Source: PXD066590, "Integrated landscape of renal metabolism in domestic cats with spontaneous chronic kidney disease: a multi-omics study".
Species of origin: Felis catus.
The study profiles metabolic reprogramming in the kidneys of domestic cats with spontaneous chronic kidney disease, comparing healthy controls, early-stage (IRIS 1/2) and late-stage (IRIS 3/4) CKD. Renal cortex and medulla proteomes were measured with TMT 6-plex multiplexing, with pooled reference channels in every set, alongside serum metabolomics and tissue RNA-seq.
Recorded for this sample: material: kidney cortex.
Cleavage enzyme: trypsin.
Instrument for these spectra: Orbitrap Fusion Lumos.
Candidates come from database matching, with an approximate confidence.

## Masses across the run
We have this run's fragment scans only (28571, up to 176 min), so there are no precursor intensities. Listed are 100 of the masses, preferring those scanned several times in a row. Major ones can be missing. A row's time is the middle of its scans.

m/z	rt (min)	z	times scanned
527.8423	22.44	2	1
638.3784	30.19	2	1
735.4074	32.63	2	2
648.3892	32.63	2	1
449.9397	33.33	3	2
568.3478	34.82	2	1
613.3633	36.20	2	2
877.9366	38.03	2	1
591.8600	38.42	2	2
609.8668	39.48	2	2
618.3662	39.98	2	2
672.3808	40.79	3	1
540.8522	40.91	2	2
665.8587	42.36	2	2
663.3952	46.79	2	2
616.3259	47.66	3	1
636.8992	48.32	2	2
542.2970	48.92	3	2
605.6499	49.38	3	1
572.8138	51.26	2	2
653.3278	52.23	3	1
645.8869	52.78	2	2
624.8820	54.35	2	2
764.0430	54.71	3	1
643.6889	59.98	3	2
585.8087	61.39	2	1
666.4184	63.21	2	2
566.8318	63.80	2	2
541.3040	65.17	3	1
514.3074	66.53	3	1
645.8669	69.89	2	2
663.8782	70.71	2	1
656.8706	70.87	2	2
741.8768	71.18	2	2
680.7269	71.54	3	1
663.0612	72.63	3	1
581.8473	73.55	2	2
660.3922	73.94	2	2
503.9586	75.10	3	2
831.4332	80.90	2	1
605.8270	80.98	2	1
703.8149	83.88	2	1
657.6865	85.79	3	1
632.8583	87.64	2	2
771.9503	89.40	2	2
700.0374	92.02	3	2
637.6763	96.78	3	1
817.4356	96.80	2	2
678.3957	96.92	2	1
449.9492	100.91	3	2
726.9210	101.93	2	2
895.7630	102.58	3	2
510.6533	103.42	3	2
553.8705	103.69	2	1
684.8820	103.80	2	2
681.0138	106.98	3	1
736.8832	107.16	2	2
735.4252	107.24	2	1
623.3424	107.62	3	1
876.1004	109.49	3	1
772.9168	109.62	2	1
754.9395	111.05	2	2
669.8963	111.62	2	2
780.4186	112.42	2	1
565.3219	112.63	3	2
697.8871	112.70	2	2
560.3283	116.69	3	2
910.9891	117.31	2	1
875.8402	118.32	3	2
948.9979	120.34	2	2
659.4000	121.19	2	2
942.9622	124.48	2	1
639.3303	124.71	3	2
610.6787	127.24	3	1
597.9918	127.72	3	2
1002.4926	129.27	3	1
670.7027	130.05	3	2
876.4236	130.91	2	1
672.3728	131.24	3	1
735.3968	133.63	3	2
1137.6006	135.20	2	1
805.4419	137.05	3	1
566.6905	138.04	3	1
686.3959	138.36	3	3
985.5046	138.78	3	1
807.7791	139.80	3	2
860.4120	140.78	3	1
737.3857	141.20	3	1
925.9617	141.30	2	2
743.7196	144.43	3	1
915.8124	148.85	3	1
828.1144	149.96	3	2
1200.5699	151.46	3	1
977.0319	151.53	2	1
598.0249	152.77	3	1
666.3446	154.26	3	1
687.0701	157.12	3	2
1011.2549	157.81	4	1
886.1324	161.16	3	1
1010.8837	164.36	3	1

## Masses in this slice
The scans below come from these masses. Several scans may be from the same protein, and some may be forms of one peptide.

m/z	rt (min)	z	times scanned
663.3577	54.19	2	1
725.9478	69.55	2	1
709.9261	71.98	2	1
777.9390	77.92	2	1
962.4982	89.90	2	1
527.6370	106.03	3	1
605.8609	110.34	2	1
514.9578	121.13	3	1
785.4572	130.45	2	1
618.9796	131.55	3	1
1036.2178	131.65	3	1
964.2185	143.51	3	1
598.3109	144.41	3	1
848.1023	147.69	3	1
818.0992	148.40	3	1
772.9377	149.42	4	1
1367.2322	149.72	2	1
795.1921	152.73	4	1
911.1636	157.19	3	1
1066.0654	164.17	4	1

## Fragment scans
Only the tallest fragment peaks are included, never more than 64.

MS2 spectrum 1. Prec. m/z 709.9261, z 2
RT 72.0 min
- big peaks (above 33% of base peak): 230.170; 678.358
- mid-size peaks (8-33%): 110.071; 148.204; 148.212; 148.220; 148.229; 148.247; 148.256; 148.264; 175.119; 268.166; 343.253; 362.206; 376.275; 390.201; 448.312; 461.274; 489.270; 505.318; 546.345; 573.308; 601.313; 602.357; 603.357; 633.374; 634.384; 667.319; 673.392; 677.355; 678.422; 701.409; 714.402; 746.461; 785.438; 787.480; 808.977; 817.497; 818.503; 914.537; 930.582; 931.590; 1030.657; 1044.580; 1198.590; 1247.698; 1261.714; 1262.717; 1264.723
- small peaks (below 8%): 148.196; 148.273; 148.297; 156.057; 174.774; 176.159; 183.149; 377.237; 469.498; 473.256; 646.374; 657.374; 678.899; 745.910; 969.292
Best match: (tmt)-C(cam)VIALQEK(tmt) (prob. 99%)
Protein: Catenin alpha 1 (CTNNA1, A0ABI7ZCV9)
Matched peaks: y1 = 376.275, y2 = 505.318, y3 = 633.374, y4 = 746.461, y5 = 817.497, y6 = 930.582, b1 = 390.201, b2 = 489.270, b3 = 602.357, b4 = 673.392, b6 = 914.537, a1 = 362.206, a2 = 461.274, precursor-NH3^2 = 701.409, tag ion = 230.170

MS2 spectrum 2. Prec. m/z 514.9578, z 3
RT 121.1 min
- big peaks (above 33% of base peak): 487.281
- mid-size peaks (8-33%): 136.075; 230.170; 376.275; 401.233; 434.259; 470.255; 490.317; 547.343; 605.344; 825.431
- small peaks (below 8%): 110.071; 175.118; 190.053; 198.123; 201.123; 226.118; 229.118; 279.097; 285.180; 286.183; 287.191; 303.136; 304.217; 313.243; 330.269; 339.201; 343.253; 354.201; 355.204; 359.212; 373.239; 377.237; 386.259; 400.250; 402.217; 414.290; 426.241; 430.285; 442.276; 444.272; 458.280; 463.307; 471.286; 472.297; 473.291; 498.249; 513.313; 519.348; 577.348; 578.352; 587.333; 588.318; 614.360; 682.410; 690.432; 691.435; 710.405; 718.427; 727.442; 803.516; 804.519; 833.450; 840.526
Best match: (tmt)-FGIYDIDNK(tmt) (prob. 99%)
Protein: C2 domain-containing protein (CPNE3, A0ABI7XRD3)
Matched peaks: y1 = 376.275, y2 = 490.317, y3 = 605.344, y4 = 718.427, y5 = 833.450, b1 = 377.237, b2 = 434.259, b3 = 547.343, b4 = 710.405, b5 = 825.431, y2-NH3 = 473.291, y3-H2O = 587.333, y3-NH3 = 588.318, a3 = 519.348, a4 = 682.410, imm(Y) = 136.075, tag ion = 230.170

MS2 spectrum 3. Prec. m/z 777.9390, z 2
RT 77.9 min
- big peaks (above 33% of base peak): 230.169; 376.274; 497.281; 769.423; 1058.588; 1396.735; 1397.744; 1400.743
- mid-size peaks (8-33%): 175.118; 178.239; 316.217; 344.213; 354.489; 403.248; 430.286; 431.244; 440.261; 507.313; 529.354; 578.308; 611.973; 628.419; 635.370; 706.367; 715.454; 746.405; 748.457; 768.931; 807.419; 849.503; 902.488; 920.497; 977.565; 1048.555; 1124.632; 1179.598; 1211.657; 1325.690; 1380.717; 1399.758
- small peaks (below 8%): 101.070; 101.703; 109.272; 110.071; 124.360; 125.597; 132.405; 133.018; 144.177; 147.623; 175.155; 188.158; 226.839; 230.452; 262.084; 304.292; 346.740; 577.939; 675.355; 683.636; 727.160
Best match: (tmt)-NSFQTLQMK(tmt) (prob. 99%)
Protein: Amine oxidase (AOC1, A0ABI7XRB1)
Matched peaks: y1 = 376.274, y2 = 507.313, y3 = 635.370, y4 = 748.457, y5 = 849.503, y6 = 977.565, y7 = 1124.632, y8 = 1211.657, b1 = 344.213, b2 = 431.244, b3 = 578.308, b4 = 706.367, b5 = 807.419, b6 = 920.497, b7 = 1048.555, b8 = 1179.598, b6-H2O = 902.488, a1 = 316.217, a2 = 403.248, precursor-H2O^2 = 768.931, precursor-NH3^2 = 769.423, imm(Q) = 101.070, tag ion = 230.169

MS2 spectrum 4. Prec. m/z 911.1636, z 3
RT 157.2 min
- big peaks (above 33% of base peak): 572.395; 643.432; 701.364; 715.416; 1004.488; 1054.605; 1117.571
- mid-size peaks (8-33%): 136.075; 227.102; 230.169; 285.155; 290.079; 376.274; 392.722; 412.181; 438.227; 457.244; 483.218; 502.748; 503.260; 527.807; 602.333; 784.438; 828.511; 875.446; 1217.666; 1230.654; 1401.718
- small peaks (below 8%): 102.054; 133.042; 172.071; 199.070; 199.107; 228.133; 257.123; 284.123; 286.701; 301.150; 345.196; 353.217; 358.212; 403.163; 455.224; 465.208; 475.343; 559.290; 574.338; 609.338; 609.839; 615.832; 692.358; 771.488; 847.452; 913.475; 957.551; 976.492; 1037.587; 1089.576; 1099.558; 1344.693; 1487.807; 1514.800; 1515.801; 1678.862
Best match: (tmt)-DGTVLC(cam)ELINGLYPEGQAPVK(tmt) (prob. 99%)
Protein: Transgelin (TAGLN2, A0ABI7XMM5)
Matched peaks: y1 = 376.274, y2 = 475.343, y3 = 572.395, y3^2 = 286.701, y4 = 643.432, y5 = 771.488, y6 = 828.511, y7 = 957.551, y8 = 1054.605, y8^2 = 527.807, y9 = 1217.666, y9^2 = 609.338, b1 = 345.196, b3 = 503.260, b4 = 602.333, b5 = 715.416, b6 = 875.446, b7 = 1004.488, b8 = 1117.571, b9 = 1230.654, b10 = 1344.693, b11 = 1401.718, b12 = 1514.800, y8-NH3 = 1037.587, b8-H2O = 1099.558, a4 = 574.338, a6 = 847.452, a7 = 976.492, a8 = 1089.576, int(NG) = 172.071, int(PE-CO) = 199.107, int(PE) = 227.102, int(IN) = 228.133, int(GQA) = 257.123, int(PEG) = 284.123, int(ING) = 285.155, int(C(cam)E) = 290.079, int(LC(cam)E) = 403.163, int(PEGQ) = 412.181, int(PEGQA) = 483.218, imm(E) = 102.054, imm(C(cam)) = 133.042, imm(Y) = 136.075, tag ion = 230.169, y9^2 13C = 609.839, b12 13C = 1515.801

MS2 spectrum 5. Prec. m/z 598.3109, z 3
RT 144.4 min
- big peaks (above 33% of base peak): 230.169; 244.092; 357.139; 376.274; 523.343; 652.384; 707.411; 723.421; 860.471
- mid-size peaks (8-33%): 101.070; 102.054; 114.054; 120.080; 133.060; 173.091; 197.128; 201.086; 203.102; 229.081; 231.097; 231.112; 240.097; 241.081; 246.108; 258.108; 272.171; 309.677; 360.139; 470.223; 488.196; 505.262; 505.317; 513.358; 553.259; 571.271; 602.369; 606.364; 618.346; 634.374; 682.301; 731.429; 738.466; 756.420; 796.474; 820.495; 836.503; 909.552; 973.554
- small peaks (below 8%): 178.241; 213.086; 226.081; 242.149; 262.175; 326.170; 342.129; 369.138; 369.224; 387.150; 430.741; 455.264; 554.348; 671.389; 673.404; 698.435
Best match: (ac)-ADQLTEEQIAEFK(tmt) (prob. 99%)
Protein: EF-hand domain-containing protein (NFYB, A0ABI7X5G1)
Matched peaks: y1 = 376.274, y2 = 523.343, y2^2 = 262.175, y3 = 652.384, y4 = 723.421, y5 = 836.503, b1 = 114.054, b2 = 229.081, b3 = 357.139, b4 = 470.223, b5 = 571.271, y3-H2O = 634.374, b5-H2O = 553.259, b6-H2O = 682.301, a2 = 201.086, int(TE-CO) = 203.102, int(TE-H2O) = 213.086, int(TE) = 231.097, int(EQ-H2O) = 240.097, int(QL) = 242.149, int(DQ) = 244.092, int(EQ) = 258.108, int(TEE-H2O) = 342.129, int(TEE) = 360.139, int(EEQ-H2O) = 369.138, int(EEQ) = 387.150, int(TEEQ) = 488.196, imm(Q) = 101.070, imm(E) = 102.054, imm(F) = 120.080, tag ion = 230.169
Probably mixed in: (tmt)-GLLPQLLGVAPEK(tmt) [z=3] - y2 = 505.317, b3 = 513.358, y3 = 602.369, y4 = 673.404, b5 = 738.466

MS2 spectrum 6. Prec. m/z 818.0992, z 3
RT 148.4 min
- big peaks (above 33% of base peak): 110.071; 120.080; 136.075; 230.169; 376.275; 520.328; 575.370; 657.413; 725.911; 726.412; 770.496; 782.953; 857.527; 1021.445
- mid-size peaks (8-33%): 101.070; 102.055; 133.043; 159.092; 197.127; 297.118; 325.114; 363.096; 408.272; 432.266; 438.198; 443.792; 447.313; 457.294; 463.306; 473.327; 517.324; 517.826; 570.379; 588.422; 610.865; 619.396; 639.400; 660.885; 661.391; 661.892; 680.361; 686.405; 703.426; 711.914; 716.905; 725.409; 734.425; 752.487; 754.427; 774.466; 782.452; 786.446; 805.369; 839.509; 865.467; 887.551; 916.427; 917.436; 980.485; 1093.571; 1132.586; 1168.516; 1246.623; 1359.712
Best match: (tmt)-VQLSISC(cam)DNLLDMDVGSK(tmt) (prob. 99%)
Protein: C2 domain-containing protein (CPNE3, A0ABI7XRD3)
Matched peaks: y1 = 376.275, y2 = 463.306, y3 = 520.328, y4 = 619.396, y5 = 734.425, y6 = 865.467, y7 = 980.485, y8 = 1093.571, b2 = 457.294, b3 = 570.379, b4 = 657.413, b5 = 770.496, b6 = 857.527, b8 = 1132.586, b9 = 1246.623, b10 = 1359.712, b4-H2O = 639.400, b5-H2O = 752.487, b6-H2O = 839.509, int(SC(cam)D) = 363.096, imm(Q) = 101.070, imm(C(cam)) = 133.043, tag ion = 230.169

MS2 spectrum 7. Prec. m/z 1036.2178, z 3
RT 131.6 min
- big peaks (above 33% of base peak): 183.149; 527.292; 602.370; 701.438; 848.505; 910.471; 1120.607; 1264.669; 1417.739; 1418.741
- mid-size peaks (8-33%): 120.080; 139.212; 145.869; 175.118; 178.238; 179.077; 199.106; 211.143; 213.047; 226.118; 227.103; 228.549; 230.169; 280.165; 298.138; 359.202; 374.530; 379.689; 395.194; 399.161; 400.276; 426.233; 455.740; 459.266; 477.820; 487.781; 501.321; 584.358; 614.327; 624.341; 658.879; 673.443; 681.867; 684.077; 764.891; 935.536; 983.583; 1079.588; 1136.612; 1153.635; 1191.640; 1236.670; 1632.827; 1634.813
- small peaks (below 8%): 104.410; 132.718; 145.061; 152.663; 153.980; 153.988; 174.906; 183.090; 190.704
Best match: (tmt)-GLTTVFSGSGQPISQPEAPLPQASPAPSR (prob. 99%)
Protein: WH2 domain-containing protein (ESPN, A0ABI7ZD47)
Matched peaks: y1 = 175.118, y3 = 359.202, y5 = 527.292, y6 = 614.327, y9 = 910.471, y9^2 = 455.740, y11 = 1120.607, y12 = 1191.640, y14 = 1417.739, y16 = 1632.827, b2 = 400.276, b3 = 501.321, b4 = 602.370, b5 = 701.438, b6 = 848.505, b7 = 935.536, b9 = 1079.588, b10 = 1136.612, b11 = 1264.669, y15-NH3^2 = 764.891, b4-H2O = 584.358, a5 = 673.443, a11 = 1236.670, int(SG) = 145.061, int(PI-CO) = 183.149, int(PE-CO) = 199.106, int(PI) = 211.143, int(QP) = 226.118, int(PE) = 227.103, int(PEA) = 298.138, int(PEAP) = 395.194, int(QPIS) = 426.233, imm(F) = 120.080, tag ion = 230.169, y14 13C = 1418.741

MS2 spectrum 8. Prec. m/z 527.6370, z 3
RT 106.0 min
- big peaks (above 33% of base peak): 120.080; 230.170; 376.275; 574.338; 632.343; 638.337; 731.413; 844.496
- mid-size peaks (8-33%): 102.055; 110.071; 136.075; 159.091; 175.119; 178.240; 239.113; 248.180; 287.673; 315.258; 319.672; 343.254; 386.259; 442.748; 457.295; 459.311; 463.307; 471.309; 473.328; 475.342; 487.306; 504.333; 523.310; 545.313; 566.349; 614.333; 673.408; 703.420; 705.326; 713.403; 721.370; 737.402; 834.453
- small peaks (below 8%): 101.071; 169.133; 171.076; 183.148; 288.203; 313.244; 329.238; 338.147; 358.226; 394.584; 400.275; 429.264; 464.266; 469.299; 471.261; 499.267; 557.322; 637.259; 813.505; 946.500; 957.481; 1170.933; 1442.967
Best match: (tmt)-ISDSVLVDM(ox)K(tmt) (prob. 99%)
Protein: T-complex protein 1 subunit epsilon (CCT5, A0ABI7YZ56)
Matched peaks: y1 = 376.275, y2 = 523.310, y3 = 638.337, y3^2 = 319.672, y4 = 737.402, b1 = 343.254, b3 = 545.313, b4 = 632.343, b5 = 731.413, b6 = 844.496, y2-CH4SO = 459.311, y3-CH4SO = 574.338, y3-CH4SO^2 = 287.673, y4-CH4SO = 673.408, b4-H2O = 614.333, b5-H2O = 713.403, a1 = 315.258, a5 = 703.420, tag ion = 230.170

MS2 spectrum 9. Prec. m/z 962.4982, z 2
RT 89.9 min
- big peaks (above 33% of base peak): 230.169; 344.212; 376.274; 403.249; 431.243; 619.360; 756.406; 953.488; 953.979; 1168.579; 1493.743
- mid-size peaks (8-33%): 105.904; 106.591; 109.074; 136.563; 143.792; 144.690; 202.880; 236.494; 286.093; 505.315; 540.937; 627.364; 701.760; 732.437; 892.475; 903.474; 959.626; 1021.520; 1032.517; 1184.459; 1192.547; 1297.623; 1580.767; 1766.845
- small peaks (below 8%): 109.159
Best match: (tmt)-NSPVEFEC(cam)INEK(tmt) (prob. 99%)
Protein: C2 domain-containing protein (CPNE3, A0ABI7XRD3)
Matched peaks: y1 = 376.274, y2 = 505.315, y3 = 619.360, y4 = 732.437, y5 = 892.475, y6 = 1021.520, y7 = 1168.579, y8 = 1297.623, y10 = 1493.743, y11 = 1580.767, b1 = 344.212, b2 = 431.243, b4 = 627.364, b5 = 756.406, b6 = 903.474, b7 = 1032.517, b8 = 1192.547, a2 = 403.249, precursor-H2O^2 = 953.488, precursor-NH3^2 = 953.979, tag ion = 230.169

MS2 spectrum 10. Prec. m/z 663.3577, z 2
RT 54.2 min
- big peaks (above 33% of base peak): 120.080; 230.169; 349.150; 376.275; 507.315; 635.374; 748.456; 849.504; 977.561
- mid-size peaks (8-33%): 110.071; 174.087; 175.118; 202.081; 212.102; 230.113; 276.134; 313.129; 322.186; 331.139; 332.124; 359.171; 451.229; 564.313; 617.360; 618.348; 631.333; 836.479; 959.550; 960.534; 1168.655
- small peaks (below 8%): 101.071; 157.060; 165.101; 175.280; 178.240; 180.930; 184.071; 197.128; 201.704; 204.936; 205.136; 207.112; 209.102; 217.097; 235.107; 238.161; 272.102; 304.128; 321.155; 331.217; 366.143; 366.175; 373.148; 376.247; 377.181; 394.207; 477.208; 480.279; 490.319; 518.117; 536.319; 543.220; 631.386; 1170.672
Compared with scan 3, this peptide measures about 229.16 Da lighter. Recurring here: scan 3's y1, y2, y3, y4, y5 and y6. Shifted by that mass: that scan's b2 to 202.081, b3 to 349.150, b4 to 477.208.
Best match: NSFQTLQMK(tmt) (prob. 99%)
Protein: Amine oxidase (AOC1, A0ABI7XRB1)
Matched peaks: y1 = 376.275, y2 = 507.315, y3 = 635.374, y4 = 748.456, y5 = 849.504, y6 = 977.561, b2 = 202.081, b3 = 349.150, b4 = 477.208, y3-H2O = 617.360, y3-NH3 = 618.348, y6-H2O = 959.550, y6-NH3 = 960.534, y6-H2O^2 = 480.279, b2-H2O = 184.071, b3-H2O = 331.139, b3-NH3 = 332.124, a2 = 174.087, a3 = 321.155, int(SF-CO) = 207.112, int(QT-H2O) = 212.102, int(SF-H2O) = 217.097, int(QT) = 230.113, int(SF) = 235.107, int(FQ) = 276.134, int(FQT-H2O) = 359.171, int(FQT) = 377.181, imm(Q) = 101.071, imm(F) = 120.080, tag ion = 230.169

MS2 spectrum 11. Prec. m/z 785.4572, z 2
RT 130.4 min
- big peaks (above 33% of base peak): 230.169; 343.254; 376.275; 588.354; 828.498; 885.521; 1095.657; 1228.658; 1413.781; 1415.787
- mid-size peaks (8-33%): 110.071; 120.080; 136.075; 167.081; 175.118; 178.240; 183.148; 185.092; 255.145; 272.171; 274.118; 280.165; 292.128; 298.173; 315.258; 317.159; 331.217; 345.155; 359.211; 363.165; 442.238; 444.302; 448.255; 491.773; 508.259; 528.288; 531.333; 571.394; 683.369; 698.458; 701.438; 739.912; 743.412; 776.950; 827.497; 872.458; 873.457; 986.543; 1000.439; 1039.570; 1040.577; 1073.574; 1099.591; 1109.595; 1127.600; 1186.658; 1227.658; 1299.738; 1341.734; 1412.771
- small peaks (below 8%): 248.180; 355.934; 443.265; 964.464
Best match: (tmt)-LTSPDEISLLPR (prob. 99%)
Protein: 5-formyltetrahydrofolate cyclo-ligase (SNRNP70, A0ABI7ZH22)
Matched peaks: y1 = 175.118, y2 = 272.171, y6 = 698.458, y7 = 827.497, y9 = 1039.570, y11 = 1227.658, b1 = 343.254, b2 = 444.302, b3 = 531.333, b5 = 743.412, b6 = 872.458, y2-NH3 = 255.145, y10-NH3 = 1109.595, a1 = 315.258, precursor-NH3^2 = 776.950, tag ion = 230.169

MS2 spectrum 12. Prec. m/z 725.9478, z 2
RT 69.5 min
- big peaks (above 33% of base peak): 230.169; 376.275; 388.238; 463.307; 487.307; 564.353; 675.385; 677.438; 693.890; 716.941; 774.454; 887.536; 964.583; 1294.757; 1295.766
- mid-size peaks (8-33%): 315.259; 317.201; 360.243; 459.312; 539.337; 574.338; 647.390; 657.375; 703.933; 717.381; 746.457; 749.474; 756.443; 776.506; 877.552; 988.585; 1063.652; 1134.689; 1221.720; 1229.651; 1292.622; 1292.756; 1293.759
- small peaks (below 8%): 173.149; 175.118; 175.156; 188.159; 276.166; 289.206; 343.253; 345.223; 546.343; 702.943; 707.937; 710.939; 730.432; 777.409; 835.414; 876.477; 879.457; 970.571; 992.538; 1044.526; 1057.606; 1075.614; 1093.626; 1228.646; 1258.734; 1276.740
Best match: (tmt)-TRRMLTSK(tmt) (prob. 50%); or none of these (prob. 50%)
Protein: Nucleolar GTP-binding protein 2 (GNL2, A0ABI8AKJ3), if the peptide is right
Matched peaks: y1 = 376.275, y2 = 463.307, y3 = 564.353, y4 = 677.438, y6 = 964.583, b4 = 774.454, b5 = 887.536, b6 = 988.585, b7 = 1075.614, y3-H2O = 546.343, b4-H2O = 756.443, b6-H2O = 970.571, b7-H2O = 1057.606, precursor-H2O^2 = 716.941, tag ion = 230.169

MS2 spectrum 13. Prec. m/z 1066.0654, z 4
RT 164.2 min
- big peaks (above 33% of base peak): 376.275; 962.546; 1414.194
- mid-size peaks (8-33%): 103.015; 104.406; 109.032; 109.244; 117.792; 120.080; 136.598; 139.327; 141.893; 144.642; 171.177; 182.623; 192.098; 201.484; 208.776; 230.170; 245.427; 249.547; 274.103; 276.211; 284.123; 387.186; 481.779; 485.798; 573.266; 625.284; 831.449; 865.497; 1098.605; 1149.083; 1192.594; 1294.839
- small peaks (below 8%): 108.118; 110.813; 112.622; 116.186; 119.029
Best match: (tmt)-TSWNILQPGEDEVREEALSTGGLDLIFVPGLGFDK(tmt) (prob. 60%); or none of these (prob. 40%)
Protein: 5-formyltetrahydrofolate cyclo-ligase (SNRNP70, A0ABI7ZH22), if the peptide is right
Matched peaks: y1 = 376.275, y6 = 865.497, y7 = 962.546, y7^2 = 481.779, b5 = 831.449, b18^2 = 1149.083, b19^2 = 1192.594, b24^2 = 1414.194, int(PGE) = 284.123, imm(F) = 120.080, tag ion = 230.170

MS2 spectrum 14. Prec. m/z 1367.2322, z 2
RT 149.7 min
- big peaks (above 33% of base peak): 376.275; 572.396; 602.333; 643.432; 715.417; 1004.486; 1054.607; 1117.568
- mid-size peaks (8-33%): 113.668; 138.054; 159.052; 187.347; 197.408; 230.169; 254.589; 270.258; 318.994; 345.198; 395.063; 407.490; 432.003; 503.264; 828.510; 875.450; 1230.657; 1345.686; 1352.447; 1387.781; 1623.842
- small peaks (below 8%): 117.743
Best match: (tmt)-DGTVLC(cam)ELIN(deam)GLYPEGQAPVK(tmt) at M+1 (prob. 90%)
Protein: Transgelin (TAGLN2, A0ABI7XMM5)
Matched peaks: y1 = 376.275, y3 = 572.396, y4 = 643.432, y6 = 828.510, y8 = 1054.607, y11 = 1387.781, b1 = 345.198, b3 = 503.264, b4 = 602.333, b5 = 715.417, b6 = 875.450, b7 = 1004.486, b8 = 1117.568, b9 = 1230.657, b10 = 1345.686, tag ion = 230.169

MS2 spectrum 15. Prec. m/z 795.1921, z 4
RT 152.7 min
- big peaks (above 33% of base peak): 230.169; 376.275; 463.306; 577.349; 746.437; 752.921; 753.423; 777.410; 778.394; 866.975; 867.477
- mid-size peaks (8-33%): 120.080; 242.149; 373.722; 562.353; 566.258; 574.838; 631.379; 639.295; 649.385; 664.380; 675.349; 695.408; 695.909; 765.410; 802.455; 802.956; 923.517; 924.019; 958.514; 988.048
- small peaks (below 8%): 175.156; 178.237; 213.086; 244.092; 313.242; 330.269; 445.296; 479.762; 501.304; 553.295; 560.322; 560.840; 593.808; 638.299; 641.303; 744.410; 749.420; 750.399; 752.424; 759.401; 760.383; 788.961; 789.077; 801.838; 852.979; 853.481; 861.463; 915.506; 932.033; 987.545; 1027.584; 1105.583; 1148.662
Best match: (tmt)-K(tmt)EEVGFLQDVELQVFPDPSWK(tmt) (prob. 99%)
Protein: Glucosylceramidase beta 3 (gene/pseudogene) (GBA3, A0ABI7ZGT9)
Matched peaks: y1 = 376.275, y2 = 562.353, y3 = 649.385, y4 = 746.437, y4^2 = 373.722, y5 = 861.463, y6 = 958.514, y6^2 = 479.762, y7 = 1105.583, y7^2 = 553.295, b5^2 = 501.304, b6 = 1148.662, b6^2 = 574.838, b7^2 = 631.379, b8^2 = 695.408, b9^2 = 752.921, b10^2 = 802.455, b11^2 = 866.975, b12^2 = 923.517, b13^2 = 987.545, b9-NH3^2 = 744.410, imm(F) = 120.080, tag ion = 230.169, b8^2 13C = 695.909, b9^2 13C = 753.423, b10^2 13C = 802.956, b11^2 13C = 867.477, b12^2 13C = 924.019

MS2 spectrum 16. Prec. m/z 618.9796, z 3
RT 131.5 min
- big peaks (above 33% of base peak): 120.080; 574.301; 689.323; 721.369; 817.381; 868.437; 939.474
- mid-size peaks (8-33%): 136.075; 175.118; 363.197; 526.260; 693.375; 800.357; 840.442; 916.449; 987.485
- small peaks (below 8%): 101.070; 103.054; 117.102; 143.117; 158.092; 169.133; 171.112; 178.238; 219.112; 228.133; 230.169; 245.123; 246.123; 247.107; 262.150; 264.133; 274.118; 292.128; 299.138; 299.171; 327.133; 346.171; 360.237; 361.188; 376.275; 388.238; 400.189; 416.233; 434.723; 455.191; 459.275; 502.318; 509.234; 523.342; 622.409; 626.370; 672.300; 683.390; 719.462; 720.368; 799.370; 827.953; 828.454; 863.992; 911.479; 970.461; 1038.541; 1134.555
Best match: (tmt)-GTADFFAVQYYTSR (prob. 99%)
Protein: Glucosylceramidase beta 3 (gene/pseudogene) (GBA3, A0ABI7ZGT9)
Matched peaks: y1 = 175.118, y2 = 262.150, y3 = 363.197, y4 = 526.260, y5 = 689.323, y6 = 817.381, y7 = 916.449, y8 = 987.485, y9 = 1134.555, b2 = 388.238, b3 = 459.275, b4 = 574.301, b5 = 721.369, b6 = 868.437, b7 = 939.474, b8 = 1038.541, y1-NH3 = 158.092, y2-NH3 = 245.123, y3-NH3 = 346.171, y4-NH3 = 509.234, y5-NH3 = 672.300, y6-H2O = 799.370, y6-NH3 = 800.357, y6-H2O^2 = 400.189, y8-NH3 = 970.461, a5 = 693.375, a6 = 840.442, a7 = 911.479, int(AV-CO) = 143.117, int(AV) = 171.112, int(FA) = 219.112, int(VQ) = 228.133, int(QY-CO) = 264.133, int(QY) = 292.128, int(YY-CO) = 299.138, int(AVQ) = 299.171, int(YY) = 327.133, int(QYY) = 455.191, imm(Q) = 101.070, imm(F) = 120.080, imm(Y) = 136.075, tag ion = 230.169

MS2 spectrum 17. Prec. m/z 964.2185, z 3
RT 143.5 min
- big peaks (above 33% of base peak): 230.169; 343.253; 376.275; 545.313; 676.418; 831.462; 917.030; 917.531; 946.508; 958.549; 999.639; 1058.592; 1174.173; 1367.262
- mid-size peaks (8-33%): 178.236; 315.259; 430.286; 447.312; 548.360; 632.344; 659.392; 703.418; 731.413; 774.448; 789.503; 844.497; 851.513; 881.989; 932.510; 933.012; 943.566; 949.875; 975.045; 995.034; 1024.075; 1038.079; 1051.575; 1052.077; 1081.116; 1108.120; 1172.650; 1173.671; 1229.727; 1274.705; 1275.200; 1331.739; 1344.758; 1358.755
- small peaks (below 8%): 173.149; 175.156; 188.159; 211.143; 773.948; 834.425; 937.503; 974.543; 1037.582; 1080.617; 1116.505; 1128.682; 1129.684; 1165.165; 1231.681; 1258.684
Relative to scan 8, this peptide measures about 1309.74 Da heavier. Shared peaks include that scan's b1, b3, b4, b5, b6 and y1. Shifted by that mass, divided by the ion's charge: that scan's y3^2 to 974.543 (y13^2 here).
Best match: (tmt)-ISDSVLVDMK(tmt)DTEPLIQTAK(tmt) (prob. 99%)
Protein: T-complex protein 1 subunit epsilon (CCT5, A0ABI7YZ56)
Matched peaks: y1 = 376.275, y2 = 447.312, y3 = 548.360, y4 = 676.418, y5 = 789.503, y7 = 999.639, y8 = 1128.682, y9 = 1229.727, y10 = 1344.758, y11^2 = 851.513, y12^2 = 917.030, y13^2 = 974.543, y14^2 = 1024.075, y15^2 = 1080.617, y17^2 = 1173.671, y19^2 = 1274.705, b1 = 343.253, b2 = 430.286, b3 = 545.313, b4 = 632.344, b5 = 731.413, b6 = 844.497, b7 = 943.566, b8 = 1058.592, b10^2 = 773.948, b11^2 = 831.462, b12^2 = 881.989, b13^2 = 946.508, b14^2 = 995.034, b15^2 = 1051.575, b16^2 = 1108.120, y4-NH3 = 659.392, y17-NH3^2 = 1165.165, b13-H2O^2 = 937.503, a1 = 315.259, a5 = 703.418, precursor-NH3^3 = 958.549, int(PL) = 211.143, tag ion = 230.169, b10^2 13C = 774.448, y12^2 13C = 917.531, y13^2 13C = 975.045, b15^2 13C = 1052.077, y15^2 13C = 1081.116, y8 13C = 1129.684, y17^2 13C = 1174.173

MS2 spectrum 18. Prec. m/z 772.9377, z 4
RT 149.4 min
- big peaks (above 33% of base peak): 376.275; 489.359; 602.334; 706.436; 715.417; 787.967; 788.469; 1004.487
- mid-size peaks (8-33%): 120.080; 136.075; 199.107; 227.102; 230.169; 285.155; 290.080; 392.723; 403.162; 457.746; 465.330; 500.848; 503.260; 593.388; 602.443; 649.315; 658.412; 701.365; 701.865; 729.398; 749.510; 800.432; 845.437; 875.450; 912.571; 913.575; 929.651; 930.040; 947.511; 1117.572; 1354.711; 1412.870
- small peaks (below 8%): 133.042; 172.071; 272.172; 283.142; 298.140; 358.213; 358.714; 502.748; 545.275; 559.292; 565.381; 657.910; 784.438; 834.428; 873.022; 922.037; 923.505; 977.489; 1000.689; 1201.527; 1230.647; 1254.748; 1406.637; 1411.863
Against scan 4, the neutral mass is about 357.25 Da heavier. Recurring here: that scan's b3, b4, b5, b6, b7, b8, b9 and y1. Shifted by that mass, divided by the ion's charge: scan 4's y3 to 929.651 (y4 here), y3^2 to 465.330 (y4^2 here), y4 to 1000.689 (y5 here), y8 to 1411.863 (y9 here), y8^2 to 706.436 (y9^2 here).
Best match: (tmt)-DGTVLC(cam)ELINGLYPEGQAPVK(tmt)K(tmt) (prob. 99%)
Protein: Transgelin (TAGLN2, A0ABI7XMM5)
Matched peaks: y1 = 376.275, y4 = 929.651, y4^2 = 465.330, y5 = 1000.689, y5^2 = 500.848, y7^2 = 593.388, y8^2 = 657.910, y9 = 1411.863, y9^2 = 706.436, y10^2 = 787.967, y12^2 = 873.022, y13^2 = 930.040, b3 = 503.260, b4 = 602.334, b5 = 715.417, b6 = 875.450, b7 = 1004.487, b8 = 1117.572, b9 = 1230.647, int(NG) = 172.071, int(PE-CO) = 199.107, int(PE) = 227.102, int(ING) = 285.155, int(C(cam)E) = 290.080, int(LC(cam)E) = 403.162, imm(C(cam)) = 133.042, imm(Y) = 136.075, tag ion = 230.169, y8^2 13C = 658.412, y10^2 13C = 788.469, y9 13C = 1412.870

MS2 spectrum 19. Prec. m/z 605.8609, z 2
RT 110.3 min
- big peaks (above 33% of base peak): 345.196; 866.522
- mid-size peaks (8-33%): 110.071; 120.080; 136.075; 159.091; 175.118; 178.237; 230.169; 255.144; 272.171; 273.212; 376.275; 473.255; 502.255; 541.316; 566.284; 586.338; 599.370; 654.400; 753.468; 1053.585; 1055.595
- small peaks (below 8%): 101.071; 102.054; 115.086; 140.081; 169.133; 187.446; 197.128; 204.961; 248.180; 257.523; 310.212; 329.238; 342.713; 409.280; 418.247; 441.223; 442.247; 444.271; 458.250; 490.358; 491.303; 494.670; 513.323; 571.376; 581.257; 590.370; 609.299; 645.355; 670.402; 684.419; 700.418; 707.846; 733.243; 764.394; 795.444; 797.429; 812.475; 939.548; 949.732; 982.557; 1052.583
Best match: (tmt)-DPVIVWPR (prob. 99%)
Protein: Amine oxidase (AOC1, A0ABI7XRB1)
Matched peaks: y1 = 175.118, y2 = 272.171, y3 = 458.250, y5 = 670.402, y7 = 866.522, b1 = 345.196, b2 = 442.247, b3 = 541.316, b4 = 654.400, b5 = 753.468, b6 = 939.548, y2-NH3 = 255.144, y3-NH3 = 441.223, a3 = 513.323, int(PV-CO) = 169.133, int(PV) = 197.128, int(PVI) = 310.212, int(PVIV) = 409.280, imm(W) = 159.091, tag ion = 230.169

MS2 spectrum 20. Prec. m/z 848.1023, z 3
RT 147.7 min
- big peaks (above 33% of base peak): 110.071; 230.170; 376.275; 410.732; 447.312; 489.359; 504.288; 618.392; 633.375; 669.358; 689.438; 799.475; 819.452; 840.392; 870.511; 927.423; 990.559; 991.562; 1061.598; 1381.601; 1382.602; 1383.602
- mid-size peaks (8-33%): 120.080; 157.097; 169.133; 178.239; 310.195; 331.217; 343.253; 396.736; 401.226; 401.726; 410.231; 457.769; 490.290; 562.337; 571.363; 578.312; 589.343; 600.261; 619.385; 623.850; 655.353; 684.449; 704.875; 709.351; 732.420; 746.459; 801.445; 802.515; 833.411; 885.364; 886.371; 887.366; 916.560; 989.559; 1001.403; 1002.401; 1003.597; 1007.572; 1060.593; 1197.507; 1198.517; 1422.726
Best match: (tmt)-SFNMMSPTGDNSELLAEIK(tmt) (prob. 99%)
Protein: WH2 domain-containing protein (ESPN, A0ABI7ZD47)
Matched peaks: y1 = 376.275, y2 = 489.359, y4 = 689.438, y5 = 802.515, b3 = 578.312, b4 = 709.351, b5 = 840.392, b6 = 927.423, imm(F) = 120.080, tag ion = 230.170
Probably mixed in: (tmt)-FLQNSLGAVPSPVDC(cam)YLC(cam)NR [z=3] - b4 = 732.420, b5 = 819.452, y6 = 885.364, b7 = 989.559, b8 = 1060.593

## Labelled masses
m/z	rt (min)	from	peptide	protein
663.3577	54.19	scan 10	NSFQTLQMK(tmt)	AOC1
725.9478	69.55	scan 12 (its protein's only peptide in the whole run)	(tmt)-TRRMLTSK(tmt) (uncertain)	GNL2, if the peptide is right (rests on one peptide)
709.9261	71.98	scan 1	(tmt)-C(cam)VIALQEK(tmt)	CTNNA1
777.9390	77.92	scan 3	(tmt)-NSFQTLQMK(tmt)	AOC1
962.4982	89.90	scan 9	(tmt)-NSPVEFEC(cam)INEK(tmt)	CPNE3
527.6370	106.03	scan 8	(tmt)-ISDSVLVDM(ox)K(tmt)	CCT5
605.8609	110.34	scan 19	(tmt)-DPVIVWPR	AOC1
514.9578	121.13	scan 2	(tmt)-FGIYDIDNK(tmt)	CPNE3
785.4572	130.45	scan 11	(tmt)-LTSPDEISLLPR	SNRNP70
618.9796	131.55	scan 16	(tmt)-GTADFFAVQYYTSR	GBA3
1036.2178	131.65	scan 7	(tmt)-GLTTVFSGSGQPISQPEAPLPQASPAPSR	ESPN
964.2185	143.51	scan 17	(tmt)-ISDSVLVDMK(tmt)DTEPLIQTAK(tmt)	CCT5
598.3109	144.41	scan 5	(ac)-ADQLTEEQIAEFK(tmt)	NFYB
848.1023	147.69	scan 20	(tmt)-SFNMMSPTGDNSELLAEIK(tmt)	ESPN
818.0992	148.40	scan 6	(tmt)-VQLSISC(cam)DNLLDMDVGSK(tmt)	CPNE3
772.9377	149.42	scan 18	(tmt)-DGTVLC(cam)ELINGLYPEGQAPVK(tmt)K(tmt)	TAGLN2
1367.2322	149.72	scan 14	(tmt)-DGTVLC(cam)ELIN(deam)GLYPEGQAPVK(tmt) at M+1	TAGLN2
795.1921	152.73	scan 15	(tmt)-K(tmt)EEVGFLQDVELQVFPDPSWK(tmt)	GBA3
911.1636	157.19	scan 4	(tmt)-DGTVLC(cam)ELINGLYPEGQAPVK(tmt)	TAGLN2
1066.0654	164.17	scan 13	(tmt)-TSWNILQPGEDEVREEALSTGGLDLIFVPGLGFDK(tmt) (uncertain)	SNRNP70, if the peptide is right

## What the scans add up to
- Scans 2, 6 and 9: 3 peptides of C2 domain-containing protein (CPNE3, A0ABI7XRD3). These scans cover residues 9-26, 77-85 and 242-253 of its 533 residues.
- Scans 3, 10 and 19: 2 peptides of Amine oxidase (AOC1, A0ABI7XRB1). These scans cover residues 532-540 and 717-724 of its 757 residues.
- Scans 4, 14 and 18: 2 peptides of Transgelin (TAGLN2, A0ABI7XMM5). These scans cover residues 126-147 of its 267 residues.
- Scans 7 and 20: 2 peptides of WH2 domain-containing protein (ESPN, A0ABI7ZD47). These scans cover residues 641-659 and 672-700 of its 1361 residues.
- Scans 8 and 17: 2 peptides of T-complex protein 1 subunit epsilon (CCT5, A0ABI7YZ56). These scans cover residues 151-170 of its 541 residues.
- Scans 15 and 16: 2 peptides of Glucosylceramidase beta 3 (gene/pseudogene) (GBA3, A0ABI7ZGT9). These scans cover residues 299-312 and 321-341 of its 469 residues.